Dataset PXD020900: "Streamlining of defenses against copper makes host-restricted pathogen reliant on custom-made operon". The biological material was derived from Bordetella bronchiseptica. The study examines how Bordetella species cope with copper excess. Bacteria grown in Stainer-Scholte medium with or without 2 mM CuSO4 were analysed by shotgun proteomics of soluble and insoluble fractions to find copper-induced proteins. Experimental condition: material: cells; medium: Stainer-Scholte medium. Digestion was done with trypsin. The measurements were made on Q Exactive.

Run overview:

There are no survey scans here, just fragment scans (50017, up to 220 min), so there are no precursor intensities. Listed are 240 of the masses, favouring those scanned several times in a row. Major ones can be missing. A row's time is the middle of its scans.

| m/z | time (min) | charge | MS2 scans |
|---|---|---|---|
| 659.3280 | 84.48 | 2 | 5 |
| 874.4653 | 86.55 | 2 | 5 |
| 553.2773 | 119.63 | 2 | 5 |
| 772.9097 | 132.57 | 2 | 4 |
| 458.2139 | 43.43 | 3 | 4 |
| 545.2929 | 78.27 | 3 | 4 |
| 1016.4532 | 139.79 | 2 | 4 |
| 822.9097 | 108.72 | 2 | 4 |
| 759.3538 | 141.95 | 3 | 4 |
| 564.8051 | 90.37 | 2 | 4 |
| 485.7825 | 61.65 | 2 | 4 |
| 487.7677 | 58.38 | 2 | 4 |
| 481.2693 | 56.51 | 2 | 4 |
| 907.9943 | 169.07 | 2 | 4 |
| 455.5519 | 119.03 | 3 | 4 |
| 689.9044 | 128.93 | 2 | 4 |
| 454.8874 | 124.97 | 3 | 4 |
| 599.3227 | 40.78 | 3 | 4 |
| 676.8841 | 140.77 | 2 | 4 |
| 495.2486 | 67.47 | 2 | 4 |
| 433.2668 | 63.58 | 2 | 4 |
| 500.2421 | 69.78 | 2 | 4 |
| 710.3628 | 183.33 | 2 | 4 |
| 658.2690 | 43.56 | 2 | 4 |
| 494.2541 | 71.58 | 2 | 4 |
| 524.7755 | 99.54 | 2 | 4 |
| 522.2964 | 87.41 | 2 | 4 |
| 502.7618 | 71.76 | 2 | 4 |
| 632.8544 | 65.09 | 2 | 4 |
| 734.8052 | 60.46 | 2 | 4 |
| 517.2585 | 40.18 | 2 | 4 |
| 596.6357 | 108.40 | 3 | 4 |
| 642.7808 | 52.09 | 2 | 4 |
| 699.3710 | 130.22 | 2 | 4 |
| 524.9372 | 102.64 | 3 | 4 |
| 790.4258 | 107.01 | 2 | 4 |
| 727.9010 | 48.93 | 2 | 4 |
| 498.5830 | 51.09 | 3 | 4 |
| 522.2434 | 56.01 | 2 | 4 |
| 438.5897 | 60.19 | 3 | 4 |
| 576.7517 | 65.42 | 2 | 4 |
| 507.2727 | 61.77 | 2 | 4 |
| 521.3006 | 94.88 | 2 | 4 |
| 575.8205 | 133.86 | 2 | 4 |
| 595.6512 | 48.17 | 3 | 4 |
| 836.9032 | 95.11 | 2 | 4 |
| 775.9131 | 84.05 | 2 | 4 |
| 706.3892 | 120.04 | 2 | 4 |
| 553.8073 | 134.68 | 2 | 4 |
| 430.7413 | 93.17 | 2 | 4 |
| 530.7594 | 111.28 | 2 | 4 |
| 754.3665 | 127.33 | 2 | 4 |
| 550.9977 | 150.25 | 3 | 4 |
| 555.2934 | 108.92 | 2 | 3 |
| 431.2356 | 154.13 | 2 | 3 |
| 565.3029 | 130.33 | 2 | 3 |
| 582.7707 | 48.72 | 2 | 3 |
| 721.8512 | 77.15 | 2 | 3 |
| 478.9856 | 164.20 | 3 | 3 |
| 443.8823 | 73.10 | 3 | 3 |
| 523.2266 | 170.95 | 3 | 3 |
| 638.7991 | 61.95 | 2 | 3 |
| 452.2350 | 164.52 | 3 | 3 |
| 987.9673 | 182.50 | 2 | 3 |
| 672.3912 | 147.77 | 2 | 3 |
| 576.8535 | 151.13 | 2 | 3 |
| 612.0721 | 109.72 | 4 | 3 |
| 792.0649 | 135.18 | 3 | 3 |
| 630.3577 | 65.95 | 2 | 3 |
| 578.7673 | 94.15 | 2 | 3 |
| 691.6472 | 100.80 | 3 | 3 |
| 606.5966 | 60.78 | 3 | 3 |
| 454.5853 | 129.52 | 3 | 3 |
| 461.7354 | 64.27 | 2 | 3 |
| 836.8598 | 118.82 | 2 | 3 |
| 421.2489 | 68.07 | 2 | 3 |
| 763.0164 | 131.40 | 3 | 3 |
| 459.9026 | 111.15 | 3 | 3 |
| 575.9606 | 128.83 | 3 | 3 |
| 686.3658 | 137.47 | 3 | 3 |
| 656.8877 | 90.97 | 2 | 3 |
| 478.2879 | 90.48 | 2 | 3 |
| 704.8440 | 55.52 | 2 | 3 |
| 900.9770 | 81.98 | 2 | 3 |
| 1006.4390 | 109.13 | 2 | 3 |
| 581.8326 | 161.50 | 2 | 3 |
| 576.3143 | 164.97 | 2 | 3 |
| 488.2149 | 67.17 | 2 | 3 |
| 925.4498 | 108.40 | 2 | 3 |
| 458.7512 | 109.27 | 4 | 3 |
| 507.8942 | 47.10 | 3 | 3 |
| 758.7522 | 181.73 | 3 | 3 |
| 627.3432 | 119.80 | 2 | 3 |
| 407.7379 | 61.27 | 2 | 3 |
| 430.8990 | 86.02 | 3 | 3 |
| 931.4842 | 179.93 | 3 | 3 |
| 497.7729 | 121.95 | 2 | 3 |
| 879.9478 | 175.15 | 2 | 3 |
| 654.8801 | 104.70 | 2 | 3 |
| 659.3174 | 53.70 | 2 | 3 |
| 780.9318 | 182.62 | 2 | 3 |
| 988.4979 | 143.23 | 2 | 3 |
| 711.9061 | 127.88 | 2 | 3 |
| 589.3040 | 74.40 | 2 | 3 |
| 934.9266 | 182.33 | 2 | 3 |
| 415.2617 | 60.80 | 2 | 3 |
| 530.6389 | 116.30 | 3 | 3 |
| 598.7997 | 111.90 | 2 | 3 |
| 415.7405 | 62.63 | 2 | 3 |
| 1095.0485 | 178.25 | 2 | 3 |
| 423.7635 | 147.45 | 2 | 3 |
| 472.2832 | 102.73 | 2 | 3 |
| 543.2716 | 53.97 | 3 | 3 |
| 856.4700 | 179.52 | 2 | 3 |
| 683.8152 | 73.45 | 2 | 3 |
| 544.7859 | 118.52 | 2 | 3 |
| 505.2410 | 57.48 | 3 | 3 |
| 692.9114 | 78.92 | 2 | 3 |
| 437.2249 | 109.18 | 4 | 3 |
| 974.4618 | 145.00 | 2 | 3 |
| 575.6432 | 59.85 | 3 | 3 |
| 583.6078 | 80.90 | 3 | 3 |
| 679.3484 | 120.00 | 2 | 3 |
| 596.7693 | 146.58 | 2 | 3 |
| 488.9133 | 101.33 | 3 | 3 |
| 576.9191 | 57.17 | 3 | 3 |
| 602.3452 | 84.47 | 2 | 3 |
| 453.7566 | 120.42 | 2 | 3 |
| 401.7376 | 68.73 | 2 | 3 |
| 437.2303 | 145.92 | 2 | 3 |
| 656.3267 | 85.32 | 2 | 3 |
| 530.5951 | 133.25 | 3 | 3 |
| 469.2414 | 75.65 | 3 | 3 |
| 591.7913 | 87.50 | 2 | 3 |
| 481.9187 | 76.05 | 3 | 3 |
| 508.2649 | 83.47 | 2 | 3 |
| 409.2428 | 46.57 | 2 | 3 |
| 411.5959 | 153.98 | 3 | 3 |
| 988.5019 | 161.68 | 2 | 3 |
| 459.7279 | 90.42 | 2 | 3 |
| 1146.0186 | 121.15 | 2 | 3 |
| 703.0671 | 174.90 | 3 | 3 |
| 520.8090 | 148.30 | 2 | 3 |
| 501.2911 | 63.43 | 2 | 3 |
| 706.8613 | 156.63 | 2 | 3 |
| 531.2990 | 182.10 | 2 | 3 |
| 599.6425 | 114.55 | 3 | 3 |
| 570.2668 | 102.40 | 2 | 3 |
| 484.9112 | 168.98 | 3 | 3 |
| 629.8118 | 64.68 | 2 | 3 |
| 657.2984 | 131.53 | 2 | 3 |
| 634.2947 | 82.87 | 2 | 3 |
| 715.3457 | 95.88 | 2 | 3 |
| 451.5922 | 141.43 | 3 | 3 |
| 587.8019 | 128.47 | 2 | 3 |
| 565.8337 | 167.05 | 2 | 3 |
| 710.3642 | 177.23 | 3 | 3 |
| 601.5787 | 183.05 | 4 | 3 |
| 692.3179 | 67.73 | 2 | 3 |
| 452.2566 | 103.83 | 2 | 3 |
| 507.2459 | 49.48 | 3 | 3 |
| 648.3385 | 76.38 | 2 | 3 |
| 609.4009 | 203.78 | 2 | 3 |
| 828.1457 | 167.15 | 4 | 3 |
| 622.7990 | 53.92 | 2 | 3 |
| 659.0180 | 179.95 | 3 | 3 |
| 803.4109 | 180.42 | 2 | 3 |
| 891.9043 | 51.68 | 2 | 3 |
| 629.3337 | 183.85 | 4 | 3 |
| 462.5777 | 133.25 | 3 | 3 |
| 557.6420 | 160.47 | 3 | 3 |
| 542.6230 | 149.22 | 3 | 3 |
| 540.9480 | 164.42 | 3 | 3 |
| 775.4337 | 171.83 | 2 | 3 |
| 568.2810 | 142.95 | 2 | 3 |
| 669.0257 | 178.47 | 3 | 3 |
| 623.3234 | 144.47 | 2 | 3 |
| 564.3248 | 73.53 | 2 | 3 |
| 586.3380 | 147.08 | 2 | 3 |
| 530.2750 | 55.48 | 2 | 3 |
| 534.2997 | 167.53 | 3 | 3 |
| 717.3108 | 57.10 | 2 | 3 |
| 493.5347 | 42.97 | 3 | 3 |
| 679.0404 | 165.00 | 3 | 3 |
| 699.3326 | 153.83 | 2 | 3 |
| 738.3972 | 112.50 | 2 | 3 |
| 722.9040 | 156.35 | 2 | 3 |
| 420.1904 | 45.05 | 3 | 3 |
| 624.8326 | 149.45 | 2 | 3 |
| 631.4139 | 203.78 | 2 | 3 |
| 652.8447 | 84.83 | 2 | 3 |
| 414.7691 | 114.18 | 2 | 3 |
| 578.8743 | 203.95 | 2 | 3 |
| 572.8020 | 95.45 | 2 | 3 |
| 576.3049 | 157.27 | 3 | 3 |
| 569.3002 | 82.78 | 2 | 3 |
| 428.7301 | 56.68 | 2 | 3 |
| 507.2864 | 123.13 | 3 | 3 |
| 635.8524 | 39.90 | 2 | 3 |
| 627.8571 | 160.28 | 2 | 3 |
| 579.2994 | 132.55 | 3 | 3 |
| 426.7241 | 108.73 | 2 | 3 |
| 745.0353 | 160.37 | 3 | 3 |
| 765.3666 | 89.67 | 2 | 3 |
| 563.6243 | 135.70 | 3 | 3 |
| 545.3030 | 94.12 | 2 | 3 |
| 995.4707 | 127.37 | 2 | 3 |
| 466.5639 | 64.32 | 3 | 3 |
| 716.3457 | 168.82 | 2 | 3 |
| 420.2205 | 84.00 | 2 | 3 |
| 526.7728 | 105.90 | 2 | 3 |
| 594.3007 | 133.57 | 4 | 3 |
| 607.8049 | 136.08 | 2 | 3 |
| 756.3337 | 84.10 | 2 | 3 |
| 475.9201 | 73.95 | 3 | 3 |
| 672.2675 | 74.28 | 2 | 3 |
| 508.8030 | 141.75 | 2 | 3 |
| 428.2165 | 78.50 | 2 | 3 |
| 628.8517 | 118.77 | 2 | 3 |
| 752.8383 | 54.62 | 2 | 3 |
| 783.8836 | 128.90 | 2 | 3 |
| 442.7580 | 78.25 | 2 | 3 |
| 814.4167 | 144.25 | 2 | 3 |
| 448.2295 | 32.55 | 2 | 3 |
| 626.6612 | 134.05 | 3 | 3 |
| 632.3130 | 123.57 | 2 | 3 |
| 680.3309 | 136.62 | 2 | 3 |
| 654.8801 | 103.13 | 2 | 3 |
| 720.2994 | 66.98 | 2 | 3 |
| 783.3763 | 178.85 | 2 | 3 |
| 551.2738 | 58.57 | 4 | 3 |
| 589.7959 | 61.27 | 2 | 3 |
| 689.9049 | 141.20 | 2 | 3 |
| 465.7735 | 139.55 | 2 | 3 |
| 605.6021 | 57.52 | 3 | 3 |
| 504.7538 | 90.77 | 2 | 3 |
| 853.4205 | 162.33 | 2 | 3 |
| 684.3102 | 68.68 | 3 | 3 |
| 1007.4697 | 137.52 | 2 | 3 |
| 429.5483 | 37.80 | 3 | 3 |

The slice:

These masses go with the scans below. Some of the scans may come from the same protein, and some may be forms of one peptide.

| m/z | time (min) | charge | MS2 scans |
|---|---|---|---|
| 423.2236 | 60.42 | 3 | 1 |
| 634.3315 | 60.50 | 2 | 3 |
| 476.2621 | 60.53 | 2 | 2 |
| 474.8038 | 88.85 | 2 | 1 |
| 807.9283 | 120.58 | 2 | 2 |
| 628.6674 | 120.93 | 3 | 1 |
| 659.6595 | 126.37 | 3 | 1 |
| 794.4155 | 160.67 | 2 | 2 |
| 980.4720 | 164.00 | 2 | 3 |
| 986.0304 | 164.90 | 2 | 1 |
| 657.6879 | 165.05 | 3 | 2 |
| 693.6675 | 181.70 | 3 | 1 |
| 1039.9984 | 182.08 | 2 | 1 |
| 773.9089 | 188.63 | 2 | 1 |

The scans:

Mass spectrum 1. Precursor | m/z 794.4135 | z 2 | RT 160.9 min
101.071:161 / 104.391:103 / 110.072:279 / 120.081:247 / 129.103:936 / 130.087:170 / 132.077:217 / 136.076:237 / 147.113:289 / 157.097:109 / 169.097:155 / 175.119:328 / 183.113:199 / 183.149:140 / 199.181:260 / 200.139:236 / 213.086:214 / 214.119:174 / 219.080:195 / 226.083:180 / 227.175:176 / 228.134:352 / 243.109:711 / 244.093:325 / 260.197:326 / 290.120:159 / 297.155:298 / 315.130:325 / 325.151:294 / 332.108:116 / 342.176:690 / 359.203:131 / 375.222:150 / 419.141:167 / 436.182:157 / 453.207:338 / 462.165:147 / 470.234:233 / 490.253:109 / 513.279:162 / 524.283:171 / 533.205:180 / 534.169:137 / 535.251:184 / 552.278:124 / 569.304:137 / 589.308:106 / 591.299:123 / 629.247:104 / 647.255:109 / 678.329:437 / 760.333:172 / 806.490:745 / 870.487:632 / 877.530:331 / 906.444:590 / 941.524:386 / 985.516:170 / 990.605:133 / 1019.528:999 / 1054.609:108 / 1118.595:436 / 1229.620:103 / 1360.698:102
Candidate: AGVNQVLIDSTDDLK
Conf.: 0.99
Marked peaks: 147.113 is y1, 260.197 is y2, 375.222 is y3, 490.253 is y4, 591.299 is y5, 678.329 is y6, 906.444 is y8, 1019.528 is y9, 1118.595 is y10, 1360.698 is y12, 228.134 is b3, 342.176 is b4, 470.234 is b5, 569.304 is b6, 129.103 is y1-H2O, 130.087 is y1-NH3, 1229.620 is y11-NH3, 325.151 is b4-NH3, 453.207 is b5-NH3, 552.278 is b6-NH3, 101.071 is a2, 200.139 is a3, 332.108 is internal-TDD, 419.141 is internal-DSTD

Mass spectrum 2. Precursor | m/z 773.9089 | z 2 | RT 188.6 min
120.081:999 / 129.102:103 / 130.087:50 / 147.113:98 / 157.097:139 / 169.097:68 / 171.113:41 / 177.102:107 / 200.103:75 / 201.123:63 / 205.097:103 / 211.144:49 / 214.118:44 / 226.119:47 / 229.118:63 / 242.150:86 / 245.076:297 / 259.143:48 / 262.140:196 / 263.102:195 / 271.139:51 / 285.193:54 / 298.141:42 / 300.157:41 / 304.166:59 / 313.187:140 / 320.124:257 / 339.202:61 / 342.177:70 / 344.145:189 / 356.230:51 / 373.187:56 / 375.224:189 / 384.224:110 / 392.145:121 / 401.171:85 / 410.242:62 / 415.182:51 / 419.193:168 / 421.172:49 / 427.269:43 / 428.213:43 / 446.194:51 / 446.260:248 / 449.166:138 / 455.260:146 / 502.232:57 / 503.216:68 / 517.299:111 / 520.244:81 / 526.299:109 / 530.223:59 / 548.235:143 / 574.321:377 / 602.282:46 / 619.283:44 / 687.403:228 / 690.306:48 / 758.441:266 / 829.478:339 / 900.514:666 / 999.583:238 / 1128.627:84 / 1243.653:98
Candidate: VGFDEVAAALGAALDK
Conf.: 0.99
Marked peaks: 147.113 is y1, 262.140 is y2, 375.224 is y3, 446.260 is y4, 517.299 is y5, 574.321 is y6, 687.403 is y7, 758.441 is y8, 829.478 is y9, 900.514 is y10, 999.583 is y11, 1128.627 is y12, 1243.653 is y13, 157.097 is b2, 304.166 is b3, 419.193 is b4, 548.235 is b5, 130.087 is y1-NH3, 530.223 is b5-H2O, 129.102 is a2, 520.244 is a5, 171.113 is internal-VA, 177.102 is internal-GF-CO, 200.103 is internal-GAA, 201.123 is internal-EV-CO, 205.097 is internal-GF, 214.118 is internal-AAA, 229.118 is internal-EV, 242.150 is internal-VAA, 245.076 is internal-DE, 263.102 is internal-FD, 300.157 is internal-EVA, 313.187 is internal-VAAA, 320.124 is internal-GFD, 344.145 is internal-DEV, 392.145 is internal-FDE, 415.182 is internal-DEVA, 449.166 is internal-GFDE, 120.081 is immonium F

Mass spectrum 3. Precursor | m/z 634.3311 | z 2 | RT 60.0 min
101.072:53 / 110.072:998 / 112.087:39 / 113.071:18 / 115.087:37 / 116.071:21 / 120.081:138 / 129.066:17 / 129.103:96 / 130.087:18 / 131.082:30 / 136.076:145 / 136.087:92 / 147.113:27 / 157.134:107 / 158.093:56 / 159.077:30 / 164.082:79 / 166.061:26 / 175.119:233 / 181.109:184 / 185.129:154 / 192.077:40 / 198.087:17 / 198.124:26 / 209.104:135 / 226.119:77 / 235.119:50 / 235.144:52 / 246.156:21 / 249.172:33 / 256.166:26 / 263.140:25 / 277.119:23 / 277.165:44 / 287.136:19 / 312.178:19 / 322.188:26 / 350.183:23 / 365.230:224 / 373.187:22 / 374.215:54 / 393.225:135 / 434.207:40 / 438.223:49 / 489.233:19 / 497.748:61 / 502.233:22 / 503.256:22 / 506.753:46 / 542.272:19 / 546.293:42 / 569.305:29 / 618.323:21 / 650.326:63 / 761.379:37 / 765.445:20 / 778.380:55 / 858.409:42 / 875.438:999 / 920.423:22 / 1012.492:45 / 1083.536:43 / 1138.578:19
Candidate: ALAHPQFEQAR
Conf.: 0.99
Marked peaks: 175.119 is y1, 246.156 is y2, 374.215 is y3, 503.256 is y4, 650.326 is y5, 778.380 is y6, 875.438 is y7, 438.223 is y7^2, 1012.492 is y8, 506.753 is y8^2, 1083.536 is y9, 542.272 is y9^2, 185.129 is b2, 256.166 is b3, 393.225 is b4, 158.093 is y1-NH3, 858.409 is y7-NH3, 497.748 is y8-H2O^2, 157.134 is a2, 365.230 is a4, 181.109 is internal-AH-CO, 198.124 is internal-PQ-CO, 209.104 is internal-AH, 226.119 is internal-PQ, 235.119 is internal-HP, 277.119 is internal-FE, 322.188 is internal-LAH, 373.187 is internal-PQF, 502.233 is internal-PQFE, 101.072 is immonium Q, 110.072 is immonium H, 112.087 is immonium R-NH3, 120.081 is immonium F

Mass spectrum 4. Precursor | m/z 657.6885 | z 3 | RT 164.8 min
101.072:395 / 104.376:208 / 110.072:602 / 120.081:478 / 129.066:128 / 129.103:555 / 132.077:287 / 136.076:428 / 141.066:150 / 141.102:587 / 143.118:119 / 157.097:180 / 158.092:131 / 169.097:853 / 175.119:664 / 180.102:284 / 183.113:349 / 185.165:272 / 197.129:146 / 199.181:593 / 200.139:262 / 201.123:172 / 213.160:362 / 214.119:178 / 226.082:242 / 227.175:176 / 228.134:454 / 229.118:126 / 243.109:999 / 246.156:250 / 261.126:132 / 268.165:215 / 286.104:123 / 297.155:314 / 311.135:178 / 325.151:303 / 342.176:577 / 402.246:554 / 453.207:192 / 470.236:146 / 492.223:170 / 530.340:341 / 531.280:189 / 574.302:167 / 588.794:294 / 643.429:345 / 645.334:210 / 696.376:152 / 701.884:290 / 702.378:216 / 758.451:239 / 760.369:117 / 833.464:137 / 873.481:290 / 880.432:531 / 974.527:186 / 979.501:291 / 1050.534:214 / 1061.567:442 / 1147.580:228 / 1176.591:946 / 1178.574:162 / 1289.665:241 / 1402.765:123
Compared with scan 1, the neutral mass is about 383.23 Da heavier. Recurring here: scan 1's b3, b4 and b5. Moved by the same mass: that scan's y1 to 530.340 (y5 here), y2 to 643.429 (y6 here), y3 to 758.451 (y7 here), y4 to 873.481 (y8 here), y5 to 974.527 (y9 here).
Candidate: AGVNQVLIDSTDDLKGVAR
Conf.: 0.99
Marked peaks: 175.119 is y1, 246.156 is y2, 402.246 is y4, 530.340 is y5, 643.429 is y6, 758.451 is y7, 873.481 is y8, 974.527 is y9, 1061.567 is y10, 531.280 is y10^2, 1176.591 is y11, 588.794 is y11^2, 1289.665 is y12, 645.334 is y12^2, 1402.765 is y13, 701.884 is y13^2, 129.066 is b2, 228.134 is b3, 342.176 is b4, 470.236 is b5, 158.092 is y1-NH3, 325.151 is b4-NH3, 453.207 is b5-NH3, 979.501 is b10-H2O, 101.072 is a2, 200.139 is a3, 129.103 is internal-GV-CO, 157.097 is internal-GV, 185.165 is internal-VL-CO, 199.181 is internal-LI-CO, 201.123 is internal-ID-CO, 213.160 is internal-VL, 214.119 is internal-VN, 227.175 is internal-LI, 229.118 is internal-ID, 243.109 is internal-NQ

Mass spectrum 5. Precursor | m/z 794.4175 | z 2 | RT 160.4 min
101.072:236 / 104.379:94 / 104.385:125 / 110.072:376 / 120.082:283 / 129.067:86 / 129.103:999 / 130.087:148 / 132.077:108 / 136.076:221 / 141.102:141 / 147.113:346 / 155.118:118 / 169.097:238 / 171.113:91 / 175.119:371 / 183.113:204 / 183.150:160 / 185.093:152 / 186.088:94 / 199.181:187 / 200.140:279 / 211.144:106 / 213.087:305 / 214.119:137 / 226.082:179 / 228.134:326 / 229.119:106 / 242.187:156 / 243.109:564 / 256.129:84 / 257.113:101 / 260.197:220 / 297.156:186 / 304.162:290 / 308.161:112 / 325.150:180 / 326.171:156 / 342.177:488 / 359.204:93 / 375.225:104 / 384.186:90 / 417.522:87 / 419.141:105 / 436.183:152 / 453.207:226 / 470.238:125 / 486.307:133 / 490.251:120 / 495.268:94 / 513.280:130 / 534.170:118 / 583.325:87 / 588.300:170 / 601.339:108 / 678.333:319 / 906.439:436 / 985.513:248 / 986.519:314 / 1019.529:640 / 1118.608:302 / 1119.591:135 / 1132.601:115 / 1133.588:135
Same precursor as scan 1. Shared peaks include scan 1's y1, y2, y3, y4, y6, y8, y9 and y10.
Candidate: AGVNQVLIDSTDDLK
Conf.: 0.99
Marked peaks: 147.113 is y1, 260.197 is y2, 375.225 is y3, 490.251 is y4, 678.333 is y6, 906.439 is y8, 1019.529 is y9, 1118.608 is y10, 129.067 is b2, 228.134 is b3, 342.177 is b4, 470.238 is b5, 129.103 is y1-H2O, 130.087 is y1-NH3, 242.187 is y2-H2O, 325.150 is b4-NH3, 453.207 is b5-NH3, 101.072 is a2, 200.140 is a3, 419.141 is internal-DSTD

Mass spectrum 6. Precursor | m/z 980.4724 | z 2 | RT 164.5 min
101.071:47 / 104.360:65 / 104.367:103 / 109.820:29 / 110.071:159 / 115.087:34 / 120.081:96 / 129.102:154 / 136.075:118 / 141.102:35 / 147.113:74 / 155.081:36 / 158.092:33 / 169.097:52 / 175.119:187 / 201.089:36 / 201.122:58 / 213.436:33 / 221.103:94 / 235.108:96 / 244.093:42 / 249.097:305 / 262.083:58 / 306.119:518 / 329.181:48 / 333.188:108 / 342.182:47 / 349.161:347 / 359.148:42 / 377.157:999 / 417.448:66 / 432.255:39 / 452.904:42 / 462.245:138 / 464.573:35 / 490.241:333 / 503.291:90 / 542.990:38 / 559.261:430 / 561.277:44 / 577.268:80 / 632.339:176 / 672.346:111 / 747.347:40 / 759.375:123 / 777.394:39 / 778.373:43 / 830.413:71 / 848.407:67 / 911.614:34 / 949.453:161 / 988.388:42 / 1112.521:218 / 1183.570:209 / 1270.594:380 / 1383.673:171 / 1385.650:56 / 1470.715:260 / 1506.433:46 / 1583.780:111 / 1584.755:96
Candidate: (pyro)-QHGALSLSAYTTDEAVASR
Conf.: 0.99
Marked peaks: 175.119 is y1, 333.188 is y3, 432.255 is y4, 503.291 is y5, 632.339 is y6, 848.407 is y8, 949.453 is y9, 1183.570 is y11, 1270.594 is y12, 1383.673 is y13, 1470.715 is y14, 1583.780 is y15, 249.097 is b2, 306.119 is b3, 377.157 is b4, 490.241 is b5, 577.268 is b6, 777.394 is b8, 1112.521 is b11, 158.092 is y1-NH3, 359.148 is b4-H2O, 559.261 is b6-H2O, 672.346 is b7-H2O, 759.375 is b8-H2O, 830.413 is b9-H2O, 221.103 is a2, 349.161 is a4, 462.245 is a5, 201.122 is internal-LS, 235.108 is internal-AY, 329.181 is internal-GALS, 101.071 is immonium Q, 110.071 is immonium H, 136.075 is immonium Y

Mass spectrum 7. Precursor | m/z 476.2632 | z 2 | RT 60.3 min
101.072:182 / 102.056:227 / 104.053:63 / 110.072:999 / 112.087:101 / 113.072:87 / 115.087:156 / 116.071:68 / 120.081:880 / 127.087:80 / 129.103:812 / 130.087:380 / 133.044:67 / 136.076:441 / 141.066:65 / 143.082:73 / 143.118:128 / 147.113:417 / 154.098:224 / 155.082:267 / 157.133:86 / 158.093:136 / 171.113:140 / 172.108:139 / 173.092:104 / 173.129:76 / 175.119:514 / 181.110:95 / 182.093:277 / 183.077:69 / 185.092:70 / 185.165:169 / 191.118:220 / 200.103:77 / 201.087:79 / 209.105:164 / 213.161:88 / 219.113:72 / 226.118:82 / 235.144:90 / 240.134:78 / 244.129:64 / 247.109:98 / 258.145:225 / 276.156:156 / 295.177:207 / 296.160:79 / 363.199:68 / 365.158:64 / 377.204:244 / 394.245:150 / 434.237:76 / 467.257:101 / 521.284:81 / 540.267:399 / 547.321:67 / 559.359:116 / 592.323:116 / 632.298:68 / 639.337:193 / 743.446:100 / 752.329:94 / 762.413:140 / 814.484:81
Candidate: QALVYTEK
Conf.: 0.99
Marked peaks: 147.113 is y1, 276.156 is y2, 377.204 is y3, 540.267 is y4, 639.337 is y5, 200.103 is b2, 129.103 is y1-H2O, 130.087 is y1-NH3, 258.145 is y2-H2O, 182.093 is b2-H2O, 183.077 is b2-NH3, 295.177 is b3-H2O, 296.160 is b3-NH3, 394.245 is b4-H2O, 101.072 is a1, 172.108 is a2, 467.257 is precursor-H2O^2, 102.056 is immonium E, 136.076 is immonium Y

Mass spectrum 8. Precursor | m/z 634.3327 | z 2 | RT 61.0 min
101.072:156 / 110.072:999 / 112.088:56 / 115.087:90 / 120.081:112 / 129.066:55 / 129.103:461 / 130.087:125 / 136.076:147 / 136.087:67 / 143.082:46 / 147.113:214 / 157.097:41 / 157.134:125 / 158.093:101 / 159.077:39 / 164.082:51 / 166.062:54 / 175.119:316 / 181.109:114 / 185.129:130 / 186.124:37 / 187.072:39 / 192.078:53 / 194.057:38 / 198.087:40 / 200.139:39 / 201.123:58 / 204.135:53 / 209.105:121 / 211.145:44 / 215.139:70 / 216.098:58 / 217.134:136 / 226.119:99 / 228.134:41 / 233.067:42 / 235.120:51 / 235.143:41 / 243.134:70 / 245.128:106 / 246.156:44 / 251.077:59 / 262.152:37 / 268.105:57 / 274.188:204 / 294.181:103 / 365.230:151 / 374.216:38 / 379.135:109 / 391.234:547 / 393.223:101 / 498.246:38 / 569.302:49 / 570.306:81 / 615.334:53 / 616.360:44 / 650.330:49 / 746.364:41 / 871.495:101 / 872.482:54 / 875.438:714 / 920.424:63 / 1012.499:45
Same precursor as scan 3. Shared peaks include that scan's b2, b4, y1, y2, y3, y5, y7 and y8.
Candidate: ALAHPQFEQAR
Conf.: 0.99
Marked peaks: 175.119 is y1, 246.156 is y2, 374.216 is y3, 650.330 is y5, 875.438 is y7, 1012.499 is y8, 185.129 is b2, 393.223 is b4, 158.093 is y1-NH3, 157.134 is a2, 365.230 is a4, 101.072 is immonium Q, 110.072 is immonium H, 112.088 is immonium R-NH3, 120.081 is immonium F

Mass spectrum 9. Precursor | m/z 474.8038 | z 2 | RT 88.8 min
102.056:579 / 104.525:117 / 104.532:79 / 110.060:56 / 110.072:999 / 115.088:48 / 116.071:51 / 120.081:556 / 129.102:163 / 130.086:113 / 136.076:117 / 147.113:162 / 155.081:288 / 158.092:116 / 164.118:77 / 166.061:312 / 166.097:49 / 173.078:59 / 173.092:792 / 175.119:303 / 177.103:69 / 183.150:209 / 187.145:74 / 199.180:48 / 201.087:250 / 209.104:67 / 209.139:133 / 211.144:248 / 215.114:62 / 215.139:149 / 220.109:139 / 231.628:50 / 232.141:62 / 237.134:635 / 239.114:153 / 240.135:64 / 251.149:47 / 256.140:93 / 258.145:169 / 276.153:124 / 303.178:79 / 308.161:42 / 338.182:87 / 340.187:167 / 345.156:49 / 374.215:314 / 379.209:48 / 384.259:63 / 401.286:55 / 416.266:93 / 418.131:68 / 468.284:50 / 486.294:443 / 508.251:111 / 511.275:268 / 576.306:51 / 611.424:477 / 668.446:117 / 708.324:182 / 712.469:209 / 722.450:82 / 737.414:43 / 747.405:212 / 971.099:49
Candidate: VHTPLLLR
Conf.: 0.98
Marked peaks: 175.119 is y1, 401.286 is y3, 611.424 is y5, 712.469 is y6, 237.134 is b2, 338.182 is b3, 158.092 is y1-NH3, 384.259 is y3-NH3, 416.266 is y7-H2O^2, 209.139 is a2, 110.072 is immonium H

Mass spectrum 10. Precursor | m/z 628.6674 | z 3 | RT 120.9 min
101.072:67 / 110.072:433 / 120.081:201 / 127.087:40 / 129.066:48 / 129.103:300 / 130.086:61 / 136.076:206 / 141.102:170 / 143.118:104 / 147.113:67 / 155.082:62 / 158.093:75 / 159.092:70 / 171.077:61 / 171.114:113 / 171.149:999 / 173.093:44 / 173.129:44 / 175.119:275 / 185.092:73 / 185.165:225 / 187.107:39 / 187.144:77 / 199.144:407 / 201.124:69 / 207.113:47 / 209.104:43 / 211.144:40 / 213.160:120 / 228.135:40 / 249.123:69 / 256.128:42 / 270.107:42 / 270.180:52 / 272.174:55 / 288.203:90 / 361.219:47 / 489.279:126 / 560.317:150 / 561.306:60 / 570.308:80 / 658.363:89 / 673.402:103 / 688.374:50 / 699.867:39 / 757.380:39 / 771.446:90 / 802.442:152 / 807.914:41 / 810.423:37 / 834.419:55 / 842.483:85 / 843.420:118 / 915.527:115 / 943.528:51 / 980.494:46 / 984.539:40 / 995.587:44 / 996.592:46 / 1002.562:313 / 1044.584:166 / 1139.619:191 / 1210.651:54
Candidate: VVATDSTAHSIELAGASVR
Conf.: 0.99
Marked peaks: 175.119 is y1, 361.219 is y3, 489.279 is y5, 560.317 is y6, 673.402 is y7, 802.442 is y8, 915.527 is y9, 1002.562 is y10, 1139.619 is y11, 570.308 is y11^2, 1210.651 is y12, 699.867 is y14^2, 757.380 is y15^2, 807.914 is y16^2, 843.420 is y17^2, 199.144 is b2, 270.180 is b3, 158.093 is y1-NH3, 984.539 is y10-H2O, 561.306 is y11-H2O^2, 834.419 is y17-H2O^2, 171.149 is a2, 101.072 is internal-AG-CO, 129.066 is internal-AG, 143.118 is internal-VA-CO, 155.082 is internal-AT-H2O, 171.114 is internal-VA, 173.093 is internal-AT, 173.129 is internal-SI-CO, 187.107 is internal-SV, 201.124 is internal-SI, 209.104 is internal-AH, 110.072 is immonium H

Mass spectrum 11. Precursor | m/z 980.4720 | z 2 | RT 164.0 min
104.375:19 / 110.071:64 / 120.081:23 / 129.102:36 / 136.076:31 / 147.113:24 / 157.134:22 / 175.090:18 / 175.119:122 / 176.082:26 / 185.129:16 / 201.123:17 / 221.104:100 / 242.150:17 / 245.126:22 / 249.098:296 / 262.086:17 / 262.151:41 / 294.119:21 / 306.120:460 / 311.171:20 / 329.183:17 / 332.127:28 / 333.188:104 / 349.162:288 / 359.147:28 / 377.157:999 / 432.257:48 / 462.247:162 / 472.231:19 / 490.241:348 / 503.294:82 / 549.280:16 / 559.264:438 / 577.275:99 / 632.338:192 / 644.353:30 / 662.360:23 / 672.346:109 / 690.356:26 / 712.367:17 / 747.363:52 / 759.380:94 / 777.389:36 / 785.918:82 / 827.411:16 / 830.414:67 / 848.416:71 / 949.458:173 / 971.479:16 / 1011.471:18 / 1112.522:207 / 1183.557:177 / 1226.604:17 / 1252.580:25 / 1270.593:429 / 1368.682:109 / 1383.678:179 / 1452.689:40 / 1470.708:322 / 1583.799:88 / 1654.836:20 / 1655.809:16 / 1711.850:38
The same precursor as scan 6. The peaks in common include that scan's y5, y6, y9, y11, y12, y13, y14 and y15.
Candidate: (pyro)-QHGALSLSAYTTDEAVASR
Conf.: 0.99
Marked peaks: 175.119 is y1, 262.151 is y2, 333.188 is y3, 432.257 is y4, 503.294 is y5, 632.338 is y6, 747.363 is y7, 949.458 is y9, 1183.557 is y11, 1270.593 is y12, 1383.678 is y13, 1470.708 is y14, 1583.799 is y15, 1654.836 is y16, 1711.850 is y17, 249.098 is b2, 306.120 is b3, 377.157 is b4, 490.241 is b5, 577.275 is b6, 690.356 is b7, 777.389 is b8, 245.126 is y2-NH3, 1252.580 is y12-H2O, 1452.689 is y14-H2O, 359.147 is b4-H2O, 472.231 is b5-H2O, 559.264 is b6-H2O, 672.346 is b7-H2O, 759.380 is b8-H2O, 830.414 is b9-H2O, 221.104 is a2, 349.162 is a4, 462.247 is a5, 549.280 is a6, 662.360 is a7, 157.134 is internal-AL-CO, 185.129 is internal-AL, 201.123 is internal-LS, 242.150 is internal-GAL, 329.183 is internal-GALS, 110.071 is immonium H, 136.076 is immonium Y

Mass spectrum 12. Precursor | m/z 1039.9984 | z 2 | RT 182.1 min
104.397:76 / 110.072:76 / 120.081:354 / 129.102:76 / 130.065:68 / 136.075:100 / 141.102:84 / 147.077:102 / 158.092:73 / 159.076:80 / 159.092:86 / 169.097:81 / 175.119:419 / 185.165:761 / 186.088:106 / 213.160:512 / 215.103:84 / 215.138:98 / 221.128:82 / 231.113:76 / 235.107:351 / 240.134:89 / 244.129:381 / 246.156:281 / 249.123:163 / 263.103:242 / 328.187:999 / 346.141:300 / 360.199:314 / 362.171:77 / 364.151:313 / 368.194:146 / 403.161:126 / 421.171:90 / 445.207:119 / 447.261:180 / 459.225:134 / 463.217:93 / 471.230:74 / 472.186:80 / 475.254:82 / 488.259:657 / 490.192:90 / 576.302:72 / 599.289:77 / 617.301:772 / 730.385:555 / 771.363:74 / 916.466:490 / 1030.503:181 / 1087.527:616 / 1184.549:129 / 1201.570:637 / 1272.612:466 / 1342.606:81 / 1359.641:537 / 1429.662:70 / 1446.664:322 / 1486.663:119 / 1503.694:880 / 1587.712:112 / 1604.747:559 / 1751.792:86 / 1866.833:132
Candidate: IVDFTGSSANGNWLEQNAR
Conf.: 0.99
Marked peaks: 175.119 is y1, 246.156 is y2, 360.199 is y3, 488.259 is y4, 617.301 is y5, 730.385 is y6, 916.466 is y7, 1030.503 is y8, 1087.527 is y9, 1201.570 is y10, 1272.612 is y11, 1359.641 is y12, 1446.664 is y13, 1503.694 is y14, 1604.747 is y15, 1866.833 is y17, 213.160 is b2, 328.187 is b3, 475.254 is b4, 576.302 is b5, 158.092 is y1-NH3, 471.230 is y4-NH3, 599.289 is y5-H2O, 1184.549 is y10-NH3, 1342.606 is y12-NH3, 1486.663 is y14-NH3, 1587.712 is y15-NH3, 185.165 is a2, 447.261 is a4, 159.076 is internal-TG, 186.088 is internal-AN, 215.103 is internal-VD, 221.128 is internal-FT-CO, 231.113 is internal-FT-H2O, 235.107 is internal-DF-CO, 249.123 is internal-FT, 263.103 is internal-DF, 346.141 is internal-DFT-H2O, 362.171 is internal-VDF, 364.151 is internal-DFT, 421.171 is internal-DFTG, 463.217 is internal-VDFT, 120.081 is immonium F, 159.092 is immonium W

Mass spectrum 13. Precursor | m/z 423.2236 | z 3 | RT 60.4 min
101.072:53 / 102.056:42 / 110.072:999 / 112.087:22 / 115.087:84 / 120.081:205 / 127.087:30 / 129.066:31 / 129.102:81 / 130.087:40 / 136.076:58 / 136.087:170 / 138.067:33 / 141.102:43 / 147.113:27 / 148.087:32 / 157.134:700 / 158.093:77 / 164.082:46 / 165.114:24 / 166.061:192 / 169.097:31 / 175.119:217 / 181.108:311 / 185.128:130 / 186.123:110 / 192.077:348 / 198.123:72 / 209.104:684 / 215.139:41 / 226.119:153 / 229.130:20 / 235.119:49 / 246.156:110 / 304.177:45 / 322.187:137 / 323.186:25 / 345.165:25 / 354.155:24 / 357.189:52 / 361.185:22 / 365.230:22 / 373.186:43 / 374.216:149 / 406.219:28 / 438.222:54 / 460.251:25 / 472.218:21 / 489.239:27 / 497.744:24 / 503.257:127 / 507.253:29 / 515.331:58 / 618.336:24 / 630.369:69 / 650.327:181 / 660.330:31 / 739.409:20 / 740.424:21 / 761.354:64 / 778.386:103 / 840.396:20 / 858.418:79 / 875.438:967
Same neutral mass as scan 3, in a different charge state and at about the same time. Recurring here: scan 3's y1, y2, y3, y4, y5, y6, y7 and y7^2.
Candidate: ALAHPQFEQAR
Conf.: 0.99
Marked peaks: 175.119 is y1, 246.156 is y2, 374.216 is y3, 503.257 is y4, 650.327 is y5, 778.386 is y6, 875.438 is y7, 438.222 is y7^2, 185.128 is b2, 618.336 is b6, 158.093 is y1-NH3, 229.130 is y2-NH3, 357.189 is y3-NH3, 761.354 is y6-NH3, 858.418 is y7-NH3, 497.744 is y8-H2O^2, 157.134 is a2, 181.108 is internal-AH-CO, 198.123 is internal-PQ-CO, 209.104 is internal-AH, 226.119 is internal-PQ, 235.119 is internal-HP, 322.187 is internal-LAH, 373.186 is internal-PQF, 101.072 is immonium Q, 102.056 is immonium E, 110.072 is immonium H, 112.087 is immonium R-NH3, 120.081 is immonium F

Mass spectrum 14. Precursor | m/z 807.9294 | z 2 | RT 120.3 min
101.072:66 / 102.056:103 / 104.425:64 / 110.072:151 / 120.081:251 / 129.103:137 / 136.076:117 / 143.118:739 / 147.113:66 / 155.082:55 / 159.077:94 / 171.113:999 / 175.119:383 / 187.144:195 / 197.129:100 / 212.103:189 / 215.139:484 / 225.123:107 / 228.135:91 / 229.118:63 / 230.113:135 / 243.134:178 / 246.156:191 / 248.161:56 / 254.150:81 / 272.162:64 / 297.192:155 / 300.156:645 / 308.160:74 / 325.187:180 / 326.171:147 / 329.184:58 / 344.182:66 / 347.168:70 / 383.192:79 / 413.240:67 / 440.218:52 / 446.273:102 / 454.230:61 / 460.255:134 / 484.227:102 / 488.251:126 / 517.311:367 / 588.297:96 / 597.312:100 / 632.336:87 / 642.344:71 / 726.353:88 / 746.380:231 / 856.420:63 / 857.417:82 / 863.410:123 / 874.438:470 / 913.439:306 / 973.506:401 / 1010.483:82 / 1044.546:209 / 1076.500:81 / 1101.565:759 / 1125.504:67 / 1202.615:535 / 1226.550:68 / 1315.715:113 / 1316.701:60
Candidate: AVELTGAVQNDATVAR
Conf.: 0.99
Marked peaks: 175.119 is y1, 246.156 is y2, 446.273 is y4, 517.311 is y5, 632.336 is y6, 746.380 is y7, 874.438 is y8, 973.506 is y9, 1044.546 is y10, 1101.565 is y11, 1202.615 is y12, 171.113 is b2, 300.156 is b3, 413.240 is b4, 642.344 is b7, 856.420 is y8-H2O, 857.417 is y8-NH3, 143.118 is a2, 272.162 is a3, 159.077 is internal-TG, 187.144 is internal-LT-CO, 197.129 is internal-LT-H2O, 212.103 is internal-TGA-H2O, 215.139 is internal-LT, 225.123 is internal-EL-H2O, 228.135 is internal-VQ, 229.118 is internal-VE, 230.113 is internal-TGA, 243.134 is internal-EL, 326.171 is internal-ELT-H2O, 329.184 is internal-TGAV, 344.182 is internal-ELT, 101.072 is immonium Q, 102.056 is immonium E

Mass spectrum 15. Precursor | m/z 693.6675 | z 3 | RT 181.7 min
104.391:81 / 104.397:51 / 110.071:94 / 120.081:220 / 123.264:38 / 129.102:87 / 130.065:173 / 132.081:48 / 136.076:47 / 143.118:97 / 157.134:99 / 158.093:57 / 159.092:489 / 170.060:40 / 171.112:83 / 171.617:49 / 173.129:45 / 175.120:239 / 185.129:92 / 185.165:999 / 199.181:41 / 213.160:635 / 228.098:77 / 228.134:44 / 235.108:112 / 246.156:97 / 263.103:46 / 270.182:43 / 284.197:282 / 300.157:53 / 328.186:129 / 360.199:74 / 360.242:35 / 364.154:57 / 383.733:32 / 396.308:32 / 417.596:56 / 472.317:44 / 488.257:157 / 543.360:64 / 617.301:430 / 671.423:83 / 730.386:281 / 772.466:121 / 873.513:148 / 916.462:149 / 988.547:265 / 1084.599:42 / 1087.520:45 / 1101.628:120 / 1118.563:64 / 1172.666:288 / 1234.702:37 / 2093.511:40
The same neutral mass as scan 12, at another charge and at about the same time. Shared peaks include that scan's y1, y2, y3, y4, y5, y6, y7 and y9.
Candidate: IVDFTGSSANGNWLEQNAR
Conf.: 0.99
Marked peaks: 175.120 is y1, 246.156 is y2, 360.199 is y3, 488.257 is y4, 617.301 is y5, 730.386 is y6, 916.462 is y7, 1087.520 is y9, 213.160 is b2, 328.186 is b3, 158.093 is y1-NH3, 185.165 is a2, 235.108 is internal-DF-CO, 263.103 is internal-DF, 120.081 is immonium F, 159.092 is immonium W
Likely also present: IVALDTTQALLAR (2+), giving 284.197 is b3, 543.360 is y5, 671.423 is y6, 772.466 is y7, 873.513 is y8, 988.547 is y9, 1101.628 is y10, 1172.666 is y11

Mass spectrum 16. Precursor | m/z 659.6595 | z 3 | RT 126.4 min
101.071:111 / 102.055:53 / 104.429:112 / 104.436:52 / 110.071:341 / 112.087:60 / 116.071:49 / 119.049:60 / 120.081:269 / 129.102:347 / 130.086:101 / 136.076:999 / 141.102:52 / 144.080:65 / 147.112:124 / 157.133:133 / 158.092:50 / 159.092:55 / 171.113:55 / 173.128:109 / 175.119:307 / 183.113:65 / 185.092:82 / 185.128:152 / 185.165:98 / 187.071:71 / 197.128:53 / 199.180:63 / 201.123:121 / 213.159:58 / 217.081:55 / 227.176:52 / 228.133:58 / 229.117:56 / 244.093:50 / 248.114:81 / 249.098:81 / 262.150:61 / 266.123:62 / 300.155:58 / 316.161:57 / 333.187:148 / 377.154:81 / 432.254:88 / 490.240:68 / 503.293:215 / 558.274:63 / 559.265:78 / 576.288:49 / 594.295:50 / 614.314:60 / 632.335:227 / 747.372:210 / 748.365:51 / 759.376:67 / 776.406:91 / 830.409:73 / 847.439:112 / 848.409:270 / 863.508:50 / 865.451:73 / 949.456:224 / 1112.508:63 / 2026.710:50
Relative to scan 6, the neutral mass is about 17.03 Da heavier. Recurring here: scan 6's y1, y3, y4, y5, y6, y8 and y9. Shifted by that mass: scan 6's b2 to 266.123, b6 to 594.295.
Candidate: QHGALSLSAYTTDEAVASR
Conf.: 0.99
Marked peaks: 175.119 is y1, 262.150 is y2, 333.187 is y3, 432.254 is y4, 503.293 is y5, 632.335 is y6, 848.409 is y8, 949.456 is y9, 1112.508 is y10, 266.123 is b2, 594.295 is b6, 865.451 is b9, 158.092 is y1-NH3, 316.161 is y3-NH3, 248.114 is b2-H2O, 249.098 is b2-NH3, 377.154 is b4-NH3, 490.240 is b5-NH3, 576.288 is b6-H2O, 776.406 is b8-H2O, 847.439 is b9-H2O, 101.071 is a1, 157.133 is internal-AL-CO, 171.113 is internal-AV, 173.128 is internal-LS-CO, 183.113 is internal-LS-H2O, 185.128 is internal-AL, 201.123 is internal-LS, 217.081 is internal-TD, 300.155 is internal-EAV, 102.055 is immonium E, 110.071 is immonium H, 112.087 is immonium R-NH3, 136.076 is immonium Y

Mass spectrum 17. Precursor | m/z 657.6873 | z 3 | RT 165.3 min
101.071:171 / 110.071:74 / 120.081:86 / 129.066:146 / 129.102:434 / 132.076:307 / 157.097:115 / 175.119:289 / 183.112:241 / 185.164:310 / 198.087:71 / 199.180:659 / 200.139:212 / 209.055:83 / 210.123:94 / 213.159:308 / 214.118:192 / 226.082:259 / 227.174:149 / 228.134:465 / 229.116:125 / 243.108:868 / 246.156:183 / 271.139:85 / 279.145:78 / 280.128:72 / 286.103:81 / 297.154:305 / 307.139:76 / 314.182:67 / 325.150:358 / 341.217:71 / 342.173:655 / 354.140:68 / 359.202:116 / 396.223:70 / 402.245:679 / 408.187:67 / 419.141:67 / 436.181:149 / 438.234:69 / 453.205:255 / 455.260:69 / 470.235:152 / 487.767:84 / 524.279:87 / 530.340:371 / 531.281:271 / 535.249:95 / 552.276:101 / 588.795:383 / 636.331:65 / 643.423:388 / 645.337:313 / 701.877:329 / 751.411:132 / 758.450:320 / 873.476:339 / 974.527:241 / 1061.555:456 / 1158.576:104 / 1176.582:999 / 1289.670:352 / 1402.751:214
Same precursor as scan 4. Shared peaks include that scan's y10, y10^2, y11, y11^2, y12, y12^2, y13 and y13^2.
Candidate: AGVNQVLIDSTDDLKGVAR
Conf.: 0.99
Marked peaks: 175.119 is y1, 246.156 is y2, 402.245 is y4, 530.340 is y5, 643.423 is y6, 758.450 is y7, 873.476 is y8, 974.527 is y9, 487.767 is y9^2, 1061.555 is y10, 531.281 is y10^2, 1176.582 is y11, 588.795 is y11^2, 1289.670 is y12, 645.337 is y12^2, 1402.751 is y13, 701.877 is y13^2, 751.411 is y14^2, 129.066 is b2, 228.134 is b3, 342.173 is b4, 470.235 is b5, 1158.576 is y11-H2O, 636.331 is y12-H2O^2, 210.123 is b3-H2O, 325.150 is b4-NH3, 453.205 is b5-NH3, 552.276 is b6-NH3, 101.071 is a2, 200.139 is a3, 314.182 is a4, 129.102 is internal-GV-CO, 157.097 is internal-GV, 185.164 is internal-VL-CO, 199.180 is internal-LI-CO, 213.159 is internal-VL, 214.118 is internal-VN, 227.174 is internal-LI, 229.116 is internal-ID, 243.108 is internal-NQ, 271.139 is internal-GVN, 341.217 is internal-QVL, 419.141 is internal-DSTD, 455.260 is internal-NQVL

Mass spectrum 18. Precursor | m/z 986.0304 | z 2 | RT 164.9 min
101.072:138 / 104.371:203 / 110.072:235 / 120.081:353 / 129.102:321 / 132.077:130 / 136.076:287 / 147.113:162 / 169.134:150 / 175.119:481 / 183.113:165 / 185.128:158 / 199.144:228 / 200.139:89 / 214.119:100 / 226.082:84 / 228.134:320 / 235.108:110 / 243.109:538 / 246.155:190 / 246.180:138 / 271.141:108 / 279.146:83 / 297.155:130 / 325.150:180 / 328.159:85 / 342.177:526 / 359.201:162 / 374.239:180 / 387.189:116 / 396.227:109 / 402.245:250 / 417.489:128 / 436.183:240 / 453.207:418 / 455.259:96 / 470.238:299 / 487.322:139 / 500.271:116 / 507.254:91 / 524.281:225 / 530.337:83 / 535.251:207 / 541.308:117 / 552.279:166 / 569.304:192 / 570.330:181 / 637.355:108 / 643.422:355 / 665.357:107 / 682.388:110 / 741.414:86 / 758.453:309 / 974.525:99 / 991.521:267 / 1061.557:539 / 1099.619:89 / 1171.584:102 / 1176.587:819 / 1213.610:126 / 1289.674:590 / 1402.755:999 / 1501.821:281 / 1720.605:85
Same neutral mass as scan 4, at another charge and at about the same time. Shared peaks include that scan's y5, y6, y7, y9, y10, y11, y12 and y13.
Candidate: AGVNQVLIDSTDDLKGVAR
Conf.: 0.99
Marked peaks: 175.119 is y1, 246.155 is y2, 402.245 is y4, 530.337 is y5, 643.422 is y6, 758.453 is y7, 974.525 is y9, 1061.557 is y10, 1176.587 is y11, 1289.674 is y12, 1402.755 is y13, 1501.821 is y14, 228.134 is b3, 342.177 is b4, 470.238 is b5, 569.304 is b6, 682.388 is b7, 1213.610 is b12, 325.150 is b4-NH3, 453.207 is b5-NH3, 552.279 is b6-NH3, 665.357 is b7-NH3, 101.072 is a2, 200.139 is a3, 541.308 is a6, 214.119 is internal-VN, 243.109 is internal-NQ, 271.141 is internal-GVN, 455.259 is internal-NQVL

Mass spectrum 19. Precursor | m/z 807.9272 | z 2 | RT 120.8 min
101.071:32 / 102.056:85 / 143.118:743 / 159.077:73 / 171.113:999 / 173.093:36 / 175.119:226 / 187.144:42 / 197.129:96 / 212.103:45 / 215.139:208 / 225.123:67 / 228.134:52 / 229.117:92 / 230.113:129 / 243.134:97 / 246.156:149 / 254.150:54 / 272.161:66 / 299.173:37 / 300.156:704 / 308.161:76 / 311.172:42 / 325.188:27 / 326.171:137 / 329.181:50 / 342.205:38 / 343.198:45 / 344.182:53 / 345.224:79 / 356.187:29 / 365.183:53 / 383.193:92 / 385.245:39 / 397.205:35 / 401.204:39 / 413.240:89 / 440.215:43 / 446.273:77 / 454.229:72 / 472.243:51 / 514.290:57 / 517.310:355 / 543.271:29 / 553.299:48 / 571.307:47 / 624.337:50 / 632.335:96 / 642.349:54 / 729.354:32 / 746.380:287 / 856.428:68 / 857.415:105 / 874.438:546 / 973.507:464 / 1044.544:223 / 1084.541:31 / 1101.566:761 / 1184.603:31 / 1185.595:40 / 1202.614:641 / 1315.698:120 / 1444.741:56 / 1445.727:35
The same precursor as scan 14. Shared peaks include scan 14's y5, y6, y7, y8, y9, y10, y11 and y12.
Candidate: AVELTGAVQNDATVAR
Conf.: 0.99
Marked peaks: 175.119 is y1, 246.156 is y2, 345.224 is y3, 446.273 is y4, 517.310 is y5, 632.335 is y6, 746.380 is y7, 874.438 is y8, 973.507 is y9, 1044.544 is y10, 1101.566 is y11, 1202.614 is y12, 1315.698 is y13, 1444.741 is y14, 171.113 is b2, 300.156 is b3, 413.240 is b4, 514.290 is b5, 571.307 is b6, 642.349 is b7, 729.354 is y7-NH3, 856.428 is y8-H2O, 857.415 is y8-NH3, 1084.541 is y11-NH3, 1184.603 is y12-H2O, 1185.595 is y12-NH3, 553.299 is b6-H2O, 624.337 is b7-H2O, 143.118 is a2, 272.161 is a3, 385.245 is a4, 159.077 is internal-TG, 173.093 is internal-AT, 187.144 is internal-LT-CO, 197.129 is internal-LT-H2O, 212.103 is internal-TGA-H2O, 215.139 is internal-LT, 225.123 is internal-EL-H2O, 228.134 is internal-VQ, 229.117 is internal-VE, 230.113 is internal-TGA, 243.134 is internal-EL, 299.173 is internal-AVQ, 326.171 is internal-ELT-H2O, 329.181 is internal-TGAV, 342.205 is internal-VEL, 343.198 is internal-LTGA, 344.182 is internal-ELT, 401.204 is internal-ELTG, 101.071 is immonium Q, 102.056 is immonium E

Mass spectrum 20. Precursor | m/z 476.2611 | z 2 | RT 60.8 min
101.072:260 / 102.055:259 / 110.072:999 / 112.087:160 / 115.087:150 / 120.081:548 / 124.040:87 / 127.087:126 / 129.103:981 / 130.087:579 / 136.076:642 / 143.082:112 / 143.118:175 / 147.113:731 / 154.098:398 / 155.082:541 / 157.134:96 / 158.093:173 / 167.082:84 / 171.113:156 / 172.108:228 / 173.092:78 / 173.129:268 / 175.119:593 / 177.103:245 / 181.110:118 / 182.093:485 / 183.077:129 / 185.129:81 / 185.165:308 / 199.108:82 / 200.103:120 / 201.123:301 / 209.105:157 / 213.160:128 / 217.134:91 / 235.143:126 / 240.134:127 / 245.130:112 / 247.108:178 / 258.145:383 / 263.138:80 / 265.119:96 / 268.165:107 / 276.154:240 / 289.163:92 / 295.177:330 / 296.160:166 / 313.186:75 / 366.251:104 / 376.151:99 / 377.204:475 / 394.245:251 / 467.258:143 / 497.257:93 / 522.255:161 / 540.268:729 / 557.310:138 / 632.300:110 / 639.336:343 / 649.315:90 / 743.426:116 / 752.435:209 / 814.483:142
The same precursor as scan 7. Shared peaks include that scan's b2, y1, y2, y3, y4 and y5.
Candidate: QALVYTEK
Conf.: 0.99
Marked peaks: 147.113 is y1, 276.154 is y2, 377.204 is y3, 540.268 is y4, 639.336 is y5, 200.103 is b2, 313.186 is b3, 129.103 is y1-H2O, 130.087 is y1-NH3, 258.145 is y2-H2O, 522.255 is y4-H2O, 182.093 is b2-H2O, 183.077 is b2-NH3, 295.177 is b3-H2O, 296.160 is b3-NH3, 394.245 is b4-H2O, 557.310 is b5-H2O, 101.072 is a1, 172.108 is a2, 467.258 is precursor-H2O^2, 157.134 is internal-AL-CO, 185.129 is internal-AL, 185.165 is internal-LV-CO, 213.160 is internal-LV, 235.143 is internal-VY-CO, 247.108 is internal-YT-H2O, 263.138 is internal-VY, 265.119 is internal-YT, 102.055 is immonium E, 136.076 is immonium Y

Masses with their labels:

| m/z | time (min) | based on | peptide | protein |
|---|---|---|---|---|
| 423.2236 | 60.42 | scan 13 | ALAHPQFEQAR | paaN |
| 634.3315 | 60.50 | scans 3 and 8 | ALAHPQFEQAR | paaN |
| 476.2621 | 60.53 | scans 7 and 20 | QALVYTEK | paaN |
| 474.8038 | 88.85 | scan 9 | VHTPLLLR | paaN |
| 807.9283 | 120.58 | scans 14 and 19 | AVELTGAVQNDATVAR | paaN |
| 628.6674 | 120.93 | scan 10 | VVATDSTAHSIELAGASVR | paaN |
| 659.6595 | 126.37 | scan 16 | QHGALSLSAYTTDEAVASR | paaN |
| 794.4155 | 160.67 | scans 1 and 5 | AGVNQVLIDSTDDLK | paaN |
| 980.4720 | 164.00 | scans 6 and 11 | (pyro)-QHGALSLSAYTTDEAVASR | paaN |
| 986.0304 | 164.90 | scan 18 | AGVNQVLIDSTDDLKGVAR | paaN |
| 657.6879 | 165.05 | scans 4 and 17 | AGVNQVLIDSTDDLKGVAR | paaN |
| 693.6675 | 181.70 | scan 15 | IVDFTGSSANGNWLEQNAR | paaN |
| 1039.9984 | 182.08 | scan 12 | IVDFTGSSANGNWLEQNAR | paaN |
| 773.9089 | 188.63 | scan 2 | VGFDEVAAALGAALDK | paaN |

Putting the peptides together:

- Scans 1, 2, 3, 4, 5, 6, 7, 8, 9, 10, 11, 12, 13, 14, 15, 16, 17, 18, 19 and 20: 10 peptides of Phenylacetic acid degradation protein paaN (paaN, A0ABR4RAE5). These scans cover residues 283-328, 362-377, 385-400, 417-435 and 454-491 of its 554 residues.